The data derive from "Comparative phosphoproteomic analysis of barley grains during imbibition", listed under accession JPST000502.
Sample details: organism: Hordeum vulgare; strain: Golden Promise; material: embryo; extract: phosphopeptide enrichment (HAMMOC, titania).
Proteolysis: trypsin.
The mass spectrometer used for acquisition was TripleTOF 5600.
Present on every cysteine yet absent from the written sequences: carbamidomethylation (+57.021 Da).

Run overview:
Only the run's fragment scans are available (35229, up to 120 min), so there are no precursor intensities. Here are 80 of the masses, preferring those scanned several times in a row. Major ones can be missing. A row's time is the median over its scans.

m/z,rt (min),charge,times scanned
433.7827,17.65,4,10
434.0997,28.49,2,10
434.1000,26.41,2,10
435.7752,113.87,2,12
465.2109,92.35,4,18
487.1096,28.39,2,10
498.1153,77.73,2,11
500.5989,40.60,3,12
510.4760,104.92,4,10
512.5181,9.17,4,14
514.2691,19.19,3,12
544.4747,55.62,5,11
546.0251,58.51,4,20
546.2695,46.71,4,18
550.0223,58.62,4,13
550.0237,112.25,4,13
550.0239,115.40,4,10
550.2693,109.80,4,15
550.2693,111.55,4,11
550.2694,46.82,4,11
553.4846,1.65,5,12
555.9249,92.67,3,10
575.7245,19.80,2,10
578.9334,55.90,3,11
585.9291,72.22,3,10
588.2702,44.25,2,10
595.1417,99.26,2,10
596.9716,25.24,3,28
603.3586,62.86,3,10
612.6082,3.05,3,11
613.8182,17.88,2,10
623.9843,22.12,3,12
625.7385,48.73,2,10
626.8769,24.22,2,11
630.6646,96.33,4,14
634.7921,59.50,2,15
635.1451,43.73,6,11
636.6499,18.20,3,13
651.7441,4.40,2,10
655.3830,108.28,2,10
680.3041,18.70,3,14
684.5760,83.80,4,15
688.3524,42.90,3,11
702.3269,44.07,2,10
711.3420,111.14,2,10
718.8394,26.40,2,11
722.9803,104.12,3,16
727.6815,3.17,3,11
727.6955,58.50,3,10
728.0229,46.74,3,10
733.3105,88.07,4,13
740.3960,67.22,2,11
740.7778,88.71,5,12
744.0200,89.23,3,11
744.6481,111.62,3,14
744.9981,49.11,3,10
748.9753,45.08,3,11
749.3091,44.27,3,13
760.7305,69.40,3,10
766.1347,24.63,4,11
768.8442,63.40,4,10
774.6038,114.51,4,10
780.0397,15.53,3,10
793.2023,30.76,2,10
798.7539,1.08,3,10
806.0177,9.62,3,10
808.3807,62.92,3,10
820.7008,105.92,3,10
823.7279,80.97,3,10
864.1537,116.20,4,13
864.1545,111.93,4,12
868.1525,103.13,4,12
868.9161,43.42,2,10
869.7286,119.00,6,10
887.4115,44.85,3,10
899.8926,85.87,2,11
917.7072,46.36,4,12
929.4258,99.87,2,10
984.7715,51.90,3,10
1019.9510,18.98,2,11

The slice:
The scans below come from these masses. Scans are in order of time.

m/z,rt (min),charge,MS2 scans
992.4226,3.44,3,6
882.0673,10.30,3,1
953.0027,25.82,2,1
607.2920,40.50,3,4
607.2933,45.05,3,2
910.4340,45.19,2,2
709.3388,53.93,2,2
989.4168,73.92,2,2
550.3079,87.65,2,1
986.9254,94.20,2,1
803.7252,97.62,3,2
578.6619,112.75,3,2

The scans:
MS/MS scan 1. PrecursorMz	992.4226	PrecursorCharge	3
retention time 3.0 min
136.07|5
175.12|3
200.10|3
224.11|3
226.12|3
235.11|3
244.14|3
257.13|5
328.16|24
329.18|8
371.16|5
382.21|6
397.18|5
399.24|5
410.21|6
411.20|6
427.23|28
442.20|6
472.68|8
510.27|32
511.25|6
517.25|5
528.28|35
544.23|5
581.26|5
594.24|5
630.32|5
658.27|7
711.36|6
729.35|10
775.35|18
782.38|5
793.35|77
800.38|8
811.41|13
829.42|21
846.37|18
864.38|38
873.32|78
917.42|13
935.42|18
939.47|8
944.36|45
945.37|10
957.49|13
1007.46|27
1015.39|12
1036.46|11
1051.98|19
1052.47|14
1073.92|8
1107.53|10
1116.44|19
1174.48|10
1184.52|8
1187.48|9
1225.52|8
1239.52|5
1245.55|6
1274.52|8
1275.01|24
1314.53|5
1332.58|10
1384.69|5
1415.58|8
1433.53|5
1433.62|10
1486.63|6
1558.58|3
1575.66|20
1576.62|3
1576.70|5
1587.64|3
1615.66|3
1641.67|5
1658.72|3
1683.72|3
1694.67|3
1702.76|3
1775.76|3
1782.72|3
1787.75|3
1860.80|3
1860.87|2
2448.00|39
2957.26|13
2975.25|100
Sequence: AQQVTPGFGAGGNAQDDSSATAAPDS(+79.97)M(+15.99)TAR 50%; else AQQVTPGFGAGGNAQDDSSATAAPDSM(+15.99)T(+79.97)AR 40%
Same sequence; the site is what is uncertain.
Annotation for the leading candidate:
| m/z | ion |
|---|---|
| 200.10 | b2 |
| 257.13 | int(QQ) |
| 328.16 | b3 |
| 399.24 | a4 |
| 410.21 | b4-NH3 |
| 427.23 | b4 |
| 472.68 | y8++ |
| 510.27 | b5-H2O |
| 511.25 | b5-NH3 |
| 528.28 | b5 |
| 594.24 | y11++ |
| 775.35 | y7-H3PO4 |
| 811.41 | b8-H2O |
| 829.42 | b8 |
| 846.37 | y8-H3PO4 |
| 873.32 | y7 |
| 917.42 | y9-H3PO4 |
| 939.47 | b10-H2O |
| 944.36 | y8 |
| 957.49 | b10 |
| 1015.39 | y9 |
| 1073.92 | y22++ |
| 1116.44 | y10 |
| 1187.48 | y11 |
| 1274.52 | y12 |
| 1275.01 | y26++ |
| 1683.72 | b18-H2O |
| 2448.00 | y25 |
| 2975.25 | precursor |

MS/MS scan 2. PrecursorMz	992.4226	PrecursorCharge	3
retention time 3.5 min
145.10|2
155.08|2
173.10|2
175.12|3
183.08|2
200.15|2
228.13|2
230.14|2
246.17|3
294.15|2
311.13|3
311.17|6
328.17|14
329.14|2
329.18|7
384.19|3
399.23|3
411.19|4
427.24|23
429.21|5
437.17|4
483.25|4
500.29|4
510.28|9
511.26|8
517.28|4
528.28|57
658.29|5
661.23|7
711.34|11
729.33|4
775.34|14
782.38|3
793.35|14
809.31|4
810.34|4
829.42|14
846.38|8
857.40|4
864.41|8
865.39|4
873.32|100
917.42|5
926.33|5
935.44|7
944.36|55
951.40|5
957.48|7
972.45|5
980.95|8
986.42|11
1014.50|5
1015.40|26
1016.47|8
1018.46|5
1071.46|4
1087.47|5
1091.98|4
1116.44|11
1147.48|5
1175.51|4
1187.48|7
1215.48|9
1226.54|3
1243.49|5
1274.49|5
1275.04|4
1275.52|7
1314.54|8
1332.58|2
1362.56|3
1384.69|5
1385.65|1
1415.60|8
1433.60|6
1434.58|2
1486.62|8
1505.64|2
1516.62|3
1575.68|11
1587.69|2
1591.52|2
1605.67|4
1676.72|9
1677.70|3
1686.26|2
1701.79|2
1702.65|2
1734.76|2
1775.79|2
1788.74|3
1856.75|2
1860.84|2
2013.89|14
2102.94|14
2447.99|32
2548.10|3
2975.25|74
Sequence: AQQVTPGFGAGGNAQDDSSATAAPDS(+79.97)M(+15.99)TAR 50%; else AQQVTPGFGAGGNAQDDSSATAAPDSM(+15.99)T(+79.97)AR 40%
Same sequence; the site is what is uncertain.
Annotation for the leading candidate:
| m/z | ion |
|---|---|
| 175.12 | y1 |
| 183.08 | b2-NH3 |
| 228.13 | int(QV) |
| 311.13 | b3-NH3 |
| 311.17 | int(QVT-H2O) |
| 328.17 | b3 |
| 329.18 | int(QVT) |
| 427.24 | b4 |
| 511.26 | b5-NH3 |
| 528.28 | b5 |
| 661.23 | y5 |
| 775.34 | y7-H3PO4 |
| 829.42 | b8 |
| 846.38 | y8-H3PO4 |
| 873.32 | y7 |
| 917.42 | y9-H3PO4 |
| 926.33 | y8-H2O |
| 944.36 | y8 |
| 951.40 | y9-CH4SO |
| 957.48 | b10 |
| 986.42 | precursor-H2O+++ |
| 1014.50 | b11 |
| 1015.40 | y9 |
| 1018.46 | y10-H3PO4 |
| 1116.44 | y10 |
| 1175.51 | y25-H3PO4++ |
| 1187.48 | y11 |
| 1215.48 | y25-H2O++ |
| 1274.49 | y12 |
| 1702.65 | y16-NH3 |
| 2013.89 | b22-H2O |
| 2102.94 | b23 |
| 2447.99 | y25 |
| 2975.25 | precursor |

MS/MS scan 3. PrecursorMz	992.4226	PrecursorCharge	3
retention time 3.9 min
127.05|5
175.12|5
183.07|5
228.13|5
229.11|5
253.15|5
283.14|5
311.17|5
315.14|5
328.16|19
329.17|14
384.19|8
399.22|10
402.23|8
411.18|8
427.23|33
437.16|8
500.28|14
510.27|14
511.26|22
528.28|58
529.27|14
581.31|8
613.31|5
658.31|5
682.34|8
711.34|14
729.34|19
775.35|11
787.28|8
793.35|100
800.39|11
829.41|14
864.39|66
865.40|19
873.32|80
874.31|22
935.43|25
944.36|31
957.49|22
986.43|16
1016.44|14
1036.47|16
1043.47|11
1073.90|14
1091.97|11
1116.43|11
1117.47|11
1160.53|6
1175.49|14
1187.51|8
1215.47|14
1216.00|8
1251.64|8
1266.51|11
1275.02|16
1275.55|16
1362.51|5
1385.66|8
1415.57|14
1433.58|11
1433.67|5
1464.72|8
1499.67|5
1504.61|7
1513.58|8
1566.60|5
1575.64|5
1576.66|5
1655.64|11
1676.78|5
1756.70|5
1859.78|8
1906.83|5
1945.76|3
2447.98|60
Sequence: AQQVTPGFGAGGNAQDDSS(+79.97)ATAAPDSM(+15.99)TAR 45%; else AQQVTPGFGAGGNAQDDS(+79.97)SATAAPDSM(+15.99)TAR 40%
Same sequence; the site is what is uncertain.
Annotation for the leading candidate:
| m/z | ion |
|---|---|
| 175.12 | y1 |
| 183.07 | b2-NH3 |
| 328.16 | b3 |
| 427.23 | b4 |
| 500.28 | a5 |
| 510.27 | b5-H2O |
| 528.28 | b5 |
| 682.34 | b7 |
| 775.35 | y7-H2O |
| 793.35 | y7 |
| 800.39 | y8-CH4SO |
| 829.41 | b8 |
| 864.39 | y8 |
| 935.43 | y9 |
| 944.36 | y18-NH3++ |
| 957.49 | b10 |
| 986.43 | precursor-H2O+++ |
| 1036.47 | y10 |
| 1175.49 | y25-H3PO4++ |
| 1215.47 | y25-H2O++ |
| 1216.00 | y25-NH3++ |
| 1266.51 | y26-NH3++ |
| 1275.02 | y26++ |
| 1275.55 | y27-H3PO4++ |
| 1499.67 | b16 |
| 2447.98 | y25 |

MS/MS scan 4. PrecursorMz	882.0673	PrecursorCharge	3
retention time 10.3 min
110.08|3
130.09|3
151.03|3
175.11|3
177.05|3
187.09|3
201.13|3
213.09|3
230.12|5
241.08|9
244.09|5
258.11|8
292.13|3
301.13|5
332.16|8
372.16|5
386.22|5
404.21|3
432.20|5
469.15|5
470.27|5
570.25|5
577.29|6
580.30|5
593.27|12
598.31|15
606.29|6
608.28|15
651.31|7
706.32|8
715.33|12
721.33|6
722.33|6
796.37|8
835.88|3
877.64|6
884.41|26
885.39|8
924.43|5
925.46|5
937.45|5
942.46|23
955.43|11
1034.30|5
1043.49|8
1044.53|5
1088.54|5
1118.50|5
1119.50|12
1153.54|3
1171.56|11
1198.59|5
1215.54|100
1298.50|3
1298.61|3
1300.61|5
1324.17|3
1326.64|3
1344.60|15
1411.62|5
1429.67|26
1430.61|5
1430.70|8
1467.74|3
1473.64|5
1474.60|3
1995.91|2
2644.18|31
Sequence: TPASLQSQETQEEPYAYQDETTK 90%
Annotation:
| m/z | ion |
|---|---|
| 201.13 | int(SL) |
| 244.09 | int(QD) |
| 258.11 | int(QE) |
| 332.16 | int(PYA) |
| 470.27 | b5 |
| 580.30 | b6-H2O |
| 608.28 | y10++ |
| 721.33 | y6 |
| 796.37 | b8-NH3 |
| 884.41 | y7 |
| 924.43 | b9-H2O |
| 942.46 | b9 |
| 955.43 | y8 |
| 1043.49 | b10 |
| 1118.50 | y9 |
| 1153.54 | b11-H2O |
| 1171.56 | b11 |
| 1215.54 | y10 |
| 1300.61 | b12 |
| 1344.60 | y11 |
| 1411.62 | b13-H2O |
| 1429.67 | b13 |
| 1473.64 | y12 |

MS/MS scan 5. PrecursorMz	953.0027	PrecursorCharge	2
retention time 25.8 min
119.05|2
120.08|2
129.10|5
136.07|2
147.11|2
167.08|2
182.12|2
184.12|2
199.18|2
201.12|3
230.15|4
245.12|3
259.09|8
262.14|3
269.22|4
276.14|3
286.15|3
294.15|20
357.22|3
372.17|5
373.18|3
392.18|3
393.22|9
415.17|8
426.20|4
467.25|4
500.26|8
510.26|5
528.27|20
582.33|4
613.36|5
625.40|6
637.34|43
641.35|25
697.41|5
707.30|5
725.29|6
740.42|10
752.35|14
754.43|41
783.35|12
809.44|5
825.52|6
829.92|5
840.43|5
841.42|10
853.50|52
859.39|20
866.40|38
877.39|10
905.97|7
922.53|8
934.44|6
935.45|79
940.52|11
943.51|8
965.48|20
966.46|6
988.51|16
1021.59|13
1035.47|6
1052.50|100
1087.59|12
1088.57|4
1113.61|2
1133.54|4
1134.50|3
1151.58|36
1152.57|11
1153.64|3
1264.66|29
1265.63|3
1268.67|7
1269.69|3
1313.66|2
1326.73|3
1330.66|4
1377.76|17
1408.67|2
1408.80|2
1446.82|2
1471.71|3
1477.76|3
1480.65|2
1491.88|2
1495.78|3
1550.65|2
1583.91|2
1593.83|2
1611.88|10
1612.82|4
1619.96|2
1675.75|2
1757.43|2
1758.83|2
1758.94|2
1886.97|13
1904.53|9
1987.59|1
Sequence: GVEEILLVSVNDPFVM(+15.99)K 99%
Annotation:
| m/z | ion |
|---|---|
| 120.08 | immonium F |
| 129.10 | a2 |
| 147.11 | y1 |
| 230.15 | y2-CH4SO |
| 259.09 | int(EE) |
| 286.15 | b3 |
| 294.15 | y2 |
| 393.22 | y3 |
| 415.17 | b4 |
| 510.26 | b5-H2O |
| 528.27 | b5 |
| 637.34 | y5 |
| 641.35 | b6 |
| 752.35 | y6 |
| 754.43 | b7 |
| 853.50 | b8 |
| 866.40 | y7 |
| 922.53 | b9-H2O |
| 940.52 | b9 |
| 965.48 | y8 |
| 988.51 | y9-CH4SO |
| 1021.59 | b10-H2O |
| 1035.47 | y9-NH3 |
| 1052.50 | y9 |
| 1087.59 | y10-CH4SO |
| 1151.58 | y10 |
| 1153.64 | b11 |
| 1264.66 | y11 |
| 1268.67 | b12 |
| 1377.76 | y12 |
| 1495.78 | b14-NH3 |
| 1593.83 | b15-H2O |
| 1611.88 | b15 |

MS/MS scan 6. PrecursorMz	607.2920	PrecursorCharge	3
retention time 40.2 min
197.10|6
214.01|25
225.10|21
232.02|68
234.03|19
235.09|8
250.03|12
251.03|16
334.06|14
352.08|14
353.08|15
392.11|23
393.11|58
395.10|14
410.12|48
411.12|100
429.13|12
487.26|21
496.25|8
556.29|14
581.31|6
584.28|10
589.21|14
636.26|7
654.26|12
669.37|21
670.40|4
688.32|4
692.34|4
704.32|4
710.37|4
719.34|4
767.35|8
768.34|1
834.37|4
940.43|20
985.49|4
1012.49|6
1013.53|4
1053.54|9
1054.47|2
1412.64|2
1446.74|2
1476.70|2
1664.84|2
Sequence: SHSAILTDDIIS(+79.97)PSAGR 90%
Annotation:
| m/z | ion |
|---|---|
| 197.10 | a2 |
| 225.10 | b2 |
| 487.26 | y5 |
| 496.25 | b5 |
| 556.29 | y6-H3PO4 |
| 636.26 | y6-H2O |
| 654.26 | y6 |
| 669.37 | y7-H3PO4 |
| 710.37 | b7 |
| 767.35 | y7 |
| 940.43 | b9 |
| 1012.49 | y10-H3PO4 |
| 1053.54 | b10 |
| 1412.64 | b13-H2O |

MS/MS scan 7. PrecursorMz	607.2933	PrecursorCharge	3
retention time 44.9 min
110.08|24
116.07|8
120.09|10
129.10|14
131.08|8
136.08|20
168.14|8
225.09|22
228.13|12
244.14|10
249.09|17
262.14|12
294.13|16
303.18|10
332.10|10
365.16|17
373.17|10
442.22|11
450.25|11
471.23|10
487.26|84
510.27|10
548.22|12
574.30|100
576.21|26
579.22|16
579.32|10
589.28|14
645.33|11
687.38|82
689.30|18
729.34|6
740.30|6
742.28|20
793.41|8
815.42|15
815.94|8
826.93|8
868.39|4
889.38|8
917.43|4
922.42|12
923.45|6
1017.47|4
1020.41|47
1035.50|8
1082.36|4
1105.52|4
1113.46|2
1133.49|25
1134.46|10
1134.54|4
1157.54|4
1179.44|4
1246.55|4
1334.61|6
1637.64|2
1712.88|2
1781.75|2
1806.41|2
Sequence: SHS(+79.97)AILTDDIISPSAGR 75%; else S(+79.97)HSAILTDDIISPSAGR 20%
Same sequence; the site is what is uncertain.
Annotation for the leading candidate:
| m/z | ion |
|---|---|
| 303.18 | y3 |
| 365.16 | b4-H3PO4 |
| 487.26 | y5 |
| 548.22 | a5 |
| 574.30 | y6 |
| 576.21 | b5 |
| 687.38 | y7 |
| 689.30 | b6 |
| 922.42 | b9-H3PO4 |
| 1020.41 | b9 |
| 1035.50 | b10-H3PO4 |
| 1133.49 | b10 |

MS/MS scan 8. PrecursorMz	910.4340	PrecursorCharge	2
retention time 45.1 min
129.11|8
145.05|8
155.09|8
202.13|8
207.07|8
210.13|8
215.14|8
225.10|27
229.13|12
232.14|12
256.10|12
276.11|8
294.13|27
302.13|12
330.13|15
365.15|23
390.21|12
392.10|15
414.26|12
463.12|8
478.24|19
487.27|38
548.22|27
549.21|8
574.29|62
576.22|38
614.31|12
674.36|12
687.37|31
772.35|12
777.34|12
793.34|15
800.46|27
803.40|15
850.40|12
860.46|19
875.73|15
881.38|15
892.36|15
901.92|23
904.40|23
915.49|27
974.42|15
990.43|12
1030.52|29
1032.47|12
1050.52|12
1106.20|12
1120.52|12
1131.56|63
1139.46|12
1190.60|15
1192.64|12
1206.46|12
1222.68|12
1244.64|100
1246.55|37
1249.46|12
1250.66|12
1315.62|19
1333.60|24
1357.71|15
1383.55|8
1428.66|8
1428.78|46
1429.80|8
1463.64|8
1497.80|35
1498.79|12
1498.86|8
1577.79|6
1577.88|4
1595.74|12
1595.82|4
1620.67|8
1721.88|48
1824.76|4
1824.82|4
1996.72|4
Sequence: SHS(+79.97)AILTDDIISPSAGR 98%
Annotation:
| m/z | ion |
|---|---|
| 225.10 | b2 |
| 232.14 | y2 |
| 365.15 | b4-H3PO4 |
| 390.21 | y4 |
| 392.10 | b3 |
| 478.24 | b5-H3PO4 |
| 487.27 | y5 |
| 548.22 | a5 |
| 574.29 | y6 |
| 576.22 | b5 |
| 614.31 | y12-NH3++ |
| 687.37 | y7 |
| 772.35 | b7-H2O |
| 800.46 | y8 |
| 901.92 | precursor-NH3++ |
| 915.49 | y9 |
| 1030.52 | y10 |
| 1131.56 | y11 |
| 1244.64 | y12 |
| 1246.55 | b11 |
| 1333.60 | b12 |
| 1357.71 | y13 |
| 1428.78 | y14 |
| 1497.80 | y15-H3PO4 |
| 1595.74 | y15 |

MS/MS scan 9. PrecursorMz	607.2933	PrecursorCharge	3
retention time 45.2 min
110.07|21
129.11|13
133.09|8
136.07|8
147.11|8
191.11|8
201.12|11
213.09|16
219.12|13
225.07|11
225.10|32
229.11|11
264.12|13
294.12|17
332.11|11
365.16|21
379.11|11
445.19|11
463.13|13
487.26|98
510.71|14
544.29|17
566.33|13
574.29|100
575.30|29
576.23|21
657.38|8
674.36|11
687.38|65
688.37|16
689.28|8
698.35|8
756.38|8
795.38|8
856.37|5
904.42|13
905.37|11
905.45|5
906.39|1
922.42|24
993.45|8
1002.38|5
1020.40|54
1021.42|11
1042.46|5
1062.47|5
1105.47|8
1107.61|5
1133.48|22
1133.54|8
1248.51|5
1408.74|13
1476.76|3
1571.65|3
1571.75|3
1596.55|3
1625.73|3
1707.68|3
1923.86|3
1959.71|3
Same neutral mass as scan 8, in a different charge state and at about the same time. Recurring here: that scan's b2, b5, y5, y6 and y7.
Sequence: SHS(+79.97)AILTDDIISPSAGR 85%; else SHSAILT(+79.97)DDIISPSAGR 10%
Same sequence; the site is what is uncertain.
Annotation for the leading candidate:
| m/z | ion |
|---|---|
| 110.07 | immonium H |
| 225.10 | b2 |
| 294.12 | b3-H3PO4 |
| 332.11 | int(TDD) |
| 365.16 | b4-H3PO4 |
| 463.13 | b4 |
| 487.26 | y5 |
| 510.71 | b9++ |
| 574.29 | y6 |
| 576.23 | b5 |
| 687.38 | y7 |
| 905.37 | b8 |
| 922.42 | b9-H3PO4 |
| 1002.38 | b9-H2O |
| 1020.40 | b9 |
| 1133.48 | b10 |

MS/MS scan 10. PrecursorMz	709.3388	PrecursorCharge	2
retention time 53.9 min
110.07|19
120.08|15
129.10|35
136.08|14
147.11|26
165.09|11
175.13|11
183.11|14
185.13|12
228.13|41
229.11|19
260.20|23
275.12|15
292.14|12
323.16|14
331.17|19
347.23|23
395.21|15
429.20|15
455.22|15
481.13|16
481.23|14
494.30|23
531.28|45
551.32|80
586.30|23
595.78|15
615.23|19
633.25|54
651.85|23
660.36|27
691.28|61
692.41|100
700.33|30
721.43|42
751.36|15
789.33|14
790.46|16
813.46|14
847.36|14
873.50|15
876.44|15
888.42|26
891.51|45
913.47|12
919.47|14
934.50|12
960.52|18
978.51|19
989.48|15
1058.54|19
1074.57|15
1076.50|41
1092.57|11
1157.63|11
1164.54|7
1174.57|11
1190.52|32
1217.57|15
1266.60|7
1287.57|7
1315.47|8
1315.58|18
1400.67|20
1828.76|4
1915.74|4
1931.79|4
Sequence: LNNSTS(+79.97)GIGFSLK 98%
Annotation:
| m/z | ion |
|---|---|
| 120.08 | immonium F |
| 129.10 | y1-H2O |
| 147.11 | y1 |
| 228.13 | b2 |
| 260.20 | y2 |
| 347.23 | y3 |
| 494.30 | y4 |
| 551.32 | y5 |
| 595.78 | y11++ |
| 660.36 | precursor-H3PO4++ |
| 700.33 | precursor-H2O++ |
| 721.43 | y7 |
| 790.46 | y8-H3PO4 |
| 888.42 | y8 |
| 891.51 | y9-H3PO4 |
| 989.48 | y9 |
| 1076.50 | y10 |
| 1092.57 | y11-H3PO4 |
| 1190.52 | y11 |
| 1287.57 | y12-NH3 |

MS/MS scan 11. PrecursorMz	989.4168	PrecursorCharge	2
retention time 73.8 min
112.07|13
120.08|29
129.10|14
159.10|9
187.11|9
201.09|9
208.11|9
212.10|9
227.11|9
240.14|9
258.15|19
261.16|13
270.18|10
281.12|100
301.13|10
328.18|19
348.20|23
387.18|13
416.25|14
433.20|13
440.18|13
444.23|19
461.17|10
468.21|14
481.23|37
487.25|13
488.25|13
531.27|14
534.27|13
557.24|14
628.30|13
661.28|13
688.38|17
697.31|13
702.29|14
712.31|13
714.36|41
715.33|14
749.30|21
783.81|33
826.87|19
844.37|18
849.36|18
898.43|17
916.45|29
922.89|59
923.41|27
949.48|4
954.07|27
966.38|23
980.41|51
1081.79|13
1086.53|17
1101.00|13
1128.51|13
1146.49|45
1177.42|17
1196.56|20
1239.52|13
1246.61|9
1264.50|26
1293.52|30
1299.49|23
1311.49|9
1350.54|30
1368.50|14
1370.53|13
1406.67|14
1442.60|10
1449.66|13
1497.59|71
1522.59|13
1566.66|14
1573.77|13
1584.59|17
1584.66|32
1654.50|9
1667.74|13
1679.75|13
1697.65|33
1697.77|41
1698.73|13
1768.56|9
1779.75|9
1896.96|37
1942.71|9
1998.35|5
Sequence: VVEKEESDDDM(+15.99)GFSLFD 99%
Annotation:
| m/z | ion |
|---|---|
| 120.08 | immonium F |
| 328.18 | b3 |
| 387.18 | int(EKE) |
| 481.23 | y4 |
| 628.30 | y5 |
| 714.36 | b6 |
| 749.30 | b13++ |
| 783.81 | b14-H2O++ |
| 849.36 | b15++ |
| 898.43 | b8-H2O |
| 922.89 | b16++ |
| 980.41 | precursor-H2O++ |
| 1146.49 | b10 |
| 1177.42 | y10 |
| 1293.52 | b11 |
| 1350.54 | b12 |
| 1497.59 | b13 |
| 1584.66 | b14 |

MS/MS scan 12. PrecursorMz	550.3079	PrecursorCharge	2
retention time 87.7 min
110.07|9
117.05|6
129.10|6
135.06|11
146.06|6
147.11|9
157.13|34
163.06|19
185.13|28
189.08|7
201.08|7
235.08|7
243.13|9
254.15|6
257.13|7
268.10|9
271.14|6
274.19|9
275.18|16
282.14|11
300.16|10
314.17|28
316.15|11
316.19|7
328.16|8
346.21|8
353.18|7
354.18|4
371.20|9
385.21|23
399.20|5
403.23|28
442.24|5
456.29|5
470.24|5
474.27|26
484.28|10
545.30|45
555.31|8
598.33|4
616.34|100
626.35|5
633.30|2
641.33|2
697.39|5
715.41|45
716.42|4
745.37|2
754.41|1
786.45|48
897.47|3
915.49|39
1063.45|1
Sequence: ALEAVAAAGAGAK 99%
Annotation:
| m/z | ion |
|---|---|
| 129.10 | y1-H2O |
| 147.11 | y1 |
| 157.13 | a2 |
| 185.13 | b2 |
| 243.13 | int(LE) |
| 257.13 | int(AGAG) |
| 300.16 | y8-NH3++ |
| 314.17 | b3 |
| 346.21 | y4 |
| 385.21 | b4 |
| 403.23 | y5 |
| 474.27 | y6 |
| 484.28 | b5 |
| 545.30 | y7 |
| 555.31 | b6 |
| 616.34 | y8 |
| 626.35 | b7 |
| 697.39 | b8 |
| 715.41 | y9 |
| 754.41 | b9 |
| 786.45 | y10 |
| 897.47 | y11-H2O |
| 915.49 | y11 |

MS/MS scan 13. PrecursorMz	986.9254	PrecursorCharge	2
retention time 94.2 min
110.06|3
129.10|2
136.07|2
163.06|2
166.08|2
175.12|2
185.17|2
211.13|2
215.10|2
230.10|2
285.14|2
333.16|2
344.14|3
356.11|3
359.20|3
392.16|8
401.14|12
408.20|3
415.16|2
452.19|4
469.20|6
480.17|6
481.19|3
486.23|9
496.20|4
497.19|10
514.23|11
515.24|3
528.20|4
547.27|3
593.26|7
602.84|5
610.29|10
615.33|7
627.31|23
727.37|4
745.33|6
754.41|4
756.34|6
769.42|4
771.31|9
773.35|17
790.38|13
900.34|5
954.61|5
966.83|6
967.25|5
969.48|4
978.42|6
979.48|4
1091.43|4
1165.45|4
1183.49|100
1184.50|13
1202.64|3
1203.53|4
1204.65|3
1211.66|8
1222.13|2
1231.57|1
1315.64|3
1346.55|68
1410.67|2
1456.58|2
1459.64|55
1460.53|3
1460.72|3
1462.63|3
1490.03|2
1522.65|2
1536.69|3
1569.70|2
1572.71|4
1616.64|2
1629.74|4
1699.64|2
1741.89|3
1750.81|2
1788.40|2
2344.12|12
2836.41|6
Sequence: DNNGIIYPWETYDGCR 99%
Annotation:
| m/z | ion |
|---|---|
| 136.07 | immonium Y |
| 401.14 | b4 |
| 486.23 | a5 |
| 514.23 | b5 |
| 610.29 | b6-NH3 |
| 627.31 | b6 |
| 771.31 | y6 |
| 773.35 | b7-NH3 |
| 790.38 | b7 |
| 978.42 | precursor-NH3++ |
| 1183.49 | y9 |
| 1346.55 | y10 |
| 1459.64 | y11 |
| 1572.71 | y12 |
| 1629.74 | y13 |

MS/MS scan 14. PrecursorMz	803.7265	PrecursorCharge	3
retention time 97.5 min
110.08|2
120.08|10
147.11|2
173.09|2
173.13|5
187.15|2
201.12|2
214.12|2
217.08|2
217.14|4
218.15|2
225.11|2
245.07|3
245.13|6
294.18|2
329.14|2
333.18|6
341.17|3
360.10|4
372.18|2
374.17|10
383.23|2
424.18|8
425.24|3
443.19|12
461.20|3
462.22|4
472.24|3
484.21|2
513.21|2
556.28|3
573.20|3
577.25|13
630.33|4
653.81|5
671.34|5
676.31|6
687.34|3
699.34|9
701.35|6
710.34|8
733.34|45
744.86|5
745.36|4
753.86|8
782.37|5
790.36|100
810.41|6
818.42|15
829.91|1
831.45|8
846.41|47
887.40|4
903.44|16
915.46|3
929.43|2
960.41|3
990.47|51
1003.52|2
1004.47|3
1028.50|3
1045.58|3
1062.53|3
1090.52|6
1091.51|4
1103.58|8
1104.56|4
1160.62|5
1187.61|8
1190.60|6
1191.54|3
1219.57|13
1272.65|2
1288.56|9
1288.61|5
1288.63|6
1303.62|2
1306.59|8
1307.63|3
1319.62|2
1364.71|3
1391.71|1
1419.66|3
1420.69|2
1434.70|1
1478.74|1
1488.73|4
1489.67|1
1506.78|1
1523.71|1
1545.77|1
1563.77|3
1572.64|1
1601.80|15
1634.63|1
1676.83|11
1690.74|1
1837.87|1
Sequence: TDRAPSAFPFESISLGGADEDVK 99%
Annotation:
| m/z | ion |
|---|---|
| 120.08 | immonium F |
| 147.11 | y1 |
| 173.13 | int(SI-CO) |
| 201.12 | int(SI) |
| 217.08 | b2 |
| 245.07 | int(DE) |
| 341.17 | b7-H2O++ |
| 360.10 | int(DED) |
| 374.17 | int(PFE) |
| 472.24 | b9++ |
| 653.81 | b12++ |
| 671.34 | a7 |
| 676.31 | y6 |
| 699.34 | b7 |
| 701.35 | b13-H2O++ |
| 710.34 | b13++ |
| 733.34 | y7 |
| 744.86 | b14-H2O++ |
| 745.36 | b14-NH3++ |
| 753.86 | b14++ |
| 782.37 | y15++ |
| 790.36 | y8 |
| 810.41 | b15++ |
| 818.42 | a8 |
| 829.91 | b16-H2O++ |
| 846.41 | b8 |
| 903.44 | y9 |
| 990.47 | y10 |
| 1062.53 | a10 |
| 1090.52 | b10 |
| 1190.60 | y12 |
| 1219.57 | b11 |
| 1288.61 | b12-H2O |
| 1306.59 | b12 |
| 1319.62 | y13 |
| 1419.66 | b13 |
| 1488.73 | b14-H2O |
| 1489.67 | b14-NH3 |
| 1545.77 | y15-H2O |
| 1563.77 | y15 |
| 1601.80 | b15-H2O |
| 1676.83 | b16 |

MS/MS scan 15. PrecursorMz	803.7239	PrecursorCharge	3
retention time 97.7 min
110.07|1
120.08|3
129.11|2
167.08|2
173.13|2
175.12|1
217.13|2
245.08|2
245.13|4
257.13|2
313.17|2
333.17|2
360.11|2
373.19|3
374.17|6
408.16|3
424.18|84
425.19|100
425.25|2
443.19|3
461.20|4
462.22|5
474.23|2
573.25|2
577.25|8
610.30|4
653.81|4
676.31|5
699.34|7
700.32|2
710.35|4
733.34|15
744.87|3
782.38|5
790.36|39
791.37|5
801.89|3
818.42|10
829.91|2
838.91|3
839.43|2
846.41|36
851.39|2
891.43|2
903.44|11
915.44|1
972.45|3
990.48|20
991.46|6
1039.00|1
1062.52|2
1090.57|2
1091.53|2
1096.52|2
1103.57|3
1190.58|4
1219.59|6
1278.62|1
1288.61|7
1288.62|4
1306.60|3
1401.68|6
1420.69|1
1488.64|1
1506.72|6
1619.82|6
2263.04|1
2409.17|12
The same precursor as scan 14 and at about the same time. Shared peaks include that scan's b13++, y6, y7, y8, y9, y10, y12 and y15++.
Sequence: TDRAPSAFPFESISLGGADEDVK 99%
Annotation:
| m/z | ion |
|---|---|
| 120.08 | immonium F |
| 245.08 | int(DE) |
| 245.13 | int(FP) |
| 360.11 | int(DED) |
| 373.19 | b3 |
| 374.17 | int(PFE) |
| 610.30 | b11++ |
| 653.81 | b12++ |
| 676.31 | y6 |
| 699.34 | b7 |
| 710.35 | b13++ |
| 733.34 | y7 |
| 744.87 | b14-H2O++ |
| 782.38 | y15++ |
| 790.36 | y8 |
| 801.89 | b15-NH3++ |
| 818.42 | a8 |
| 829.91 | b16-H2O++ |
| 838.91 | b16++ |
| 846.41 | b8 |
| 891.43 | y17++ |
| 903.44 | y9 |
| 972.45 | y10-H2O |
| 990.48 | y10 |
| 1103.57 | y11 |
| 1190.58 | y12 |
| 1219.59 | b11 |
| 1288.61 | b12-H2O |
| 1306.60 | b12 |
| 1401.68 | b13-H2O |
| 1506.72 | b14 |
| 1619.82 | b15 |
| 2263.04 | b22 |
| 2409.17 | precursor |

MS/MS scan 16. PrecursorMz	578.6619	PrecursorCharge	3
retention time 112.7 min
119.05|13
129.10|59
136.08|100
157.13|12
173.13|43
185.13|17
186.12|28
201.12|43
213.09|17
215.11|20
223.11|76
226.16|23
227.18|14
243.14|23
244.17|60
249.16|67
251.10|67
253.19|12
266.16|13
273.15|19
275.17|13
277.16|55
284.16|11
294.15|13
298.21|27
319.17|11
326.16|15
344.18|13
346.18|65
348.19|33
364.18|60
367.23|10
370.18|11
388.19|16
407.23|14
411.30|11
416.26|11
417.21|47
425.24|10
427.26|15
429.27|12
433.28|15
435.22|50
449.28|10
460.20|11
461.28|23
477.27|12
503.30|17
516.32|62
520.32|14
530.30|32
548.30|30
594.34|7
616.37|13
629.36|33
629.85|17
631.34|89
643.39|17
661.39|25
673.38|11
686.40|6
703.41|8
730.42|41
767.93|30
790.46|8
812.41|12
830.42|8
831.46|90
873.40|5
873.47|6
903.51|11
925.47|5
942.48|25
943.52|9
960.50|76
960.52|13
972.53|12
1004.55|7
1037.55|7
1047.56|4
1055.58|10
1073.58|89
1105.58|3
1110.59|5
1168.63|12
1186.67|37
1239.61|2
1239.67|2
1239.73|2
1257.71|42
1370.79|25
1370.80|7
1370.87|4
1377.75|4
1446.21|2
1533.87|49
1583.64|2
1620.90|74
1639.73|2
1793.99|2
Sequence: ISYLALLETVDSGKPK 99%
Annotation:
| m/z | ion |
|---|---|
| 129.10 | y1-H2O |
| 136.08 | immonium Y |
| 173.13 | a2 |
| 186.12 | int(GK) |
| 201.12 | b2 |
| 223.11 | int(SY-CO) |
| 226.16 | y2-H2O |
| 227.18 | int(LL) |
| 243.14 | int(LE) |
| 244.17 | y2 |
| 249.16 | int(YL-CO) |
| 251.10 | int(SY) |
| 273.15 | int(SGK) |
| 277.16 | int(YL) |
| 298.21 | int(LAL) |
| 344.18 | int(LET) |
| 346.18 | b3-H2O |
| 348.19 | int(YLA) |
| 364.18 | b3 |
| 407.23 | y8-H2O++ |
| 429.27 | y4 |
| 461.28 | int(YLAL) |
| 477.27 | b4 |
| 516.32 | y5 |
| 520.32 | a5 |
| 530.30 | b5-H2O |
| 548.30 | b5 |
| 629.36 | y12++ |
| 631.34 | y6 |
| 643.39 | b6-H2O |
| 661.39 | b6 |
| 730.42 | y7 |
| 831.46 | y8 |
| 903.51 | b8 |
| 942.48 | y9-H2O |
| 960.50 | y9 |
| 1004.55 | b9 |
| 1055.58 | y10-H2O |
| 1073.58 | y10 |
| 1186.67 | y11 |
| 1257.71 | y12 |
| 1370.79 | y13 |
| 1533.87 | y14 |
| 1620.90 | y15 |

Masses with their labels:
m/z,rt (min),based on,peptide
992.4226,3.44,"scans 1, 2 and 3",AQQVTPGFGAGGNAQDDSSATAAPDS(+79.97)M(+15.99)TAR (site uncertain)
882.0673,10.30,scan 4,TPASLQSQETQEEPYAYQDETTK
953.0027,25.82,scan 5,GVEEILLVSVNDPFVM(+15.99)K
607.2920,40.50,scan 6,SHSAILTDDIIS(+79.97)PSAGR
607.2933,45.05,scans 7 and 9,SHS(+79.97)AILTDDIISPSAGR (site uncertain)
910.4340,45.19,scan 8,SHS(+79.97)AILTDDIISPSAGR
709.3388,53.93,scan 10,LNNSTS(+79.97)GIGFSLK
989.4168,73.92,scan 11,VVEKEESDDDM(+15.99)GFSLFD
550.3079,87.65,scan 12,ALEAVAAAGAGAK
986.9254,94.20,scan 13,DNNGIIYPWETYDGCR
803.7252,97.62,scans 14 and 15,TDRAPSAFPFESISLGGADEDVK
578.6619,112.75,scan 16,ISYLALLETVDSGKPK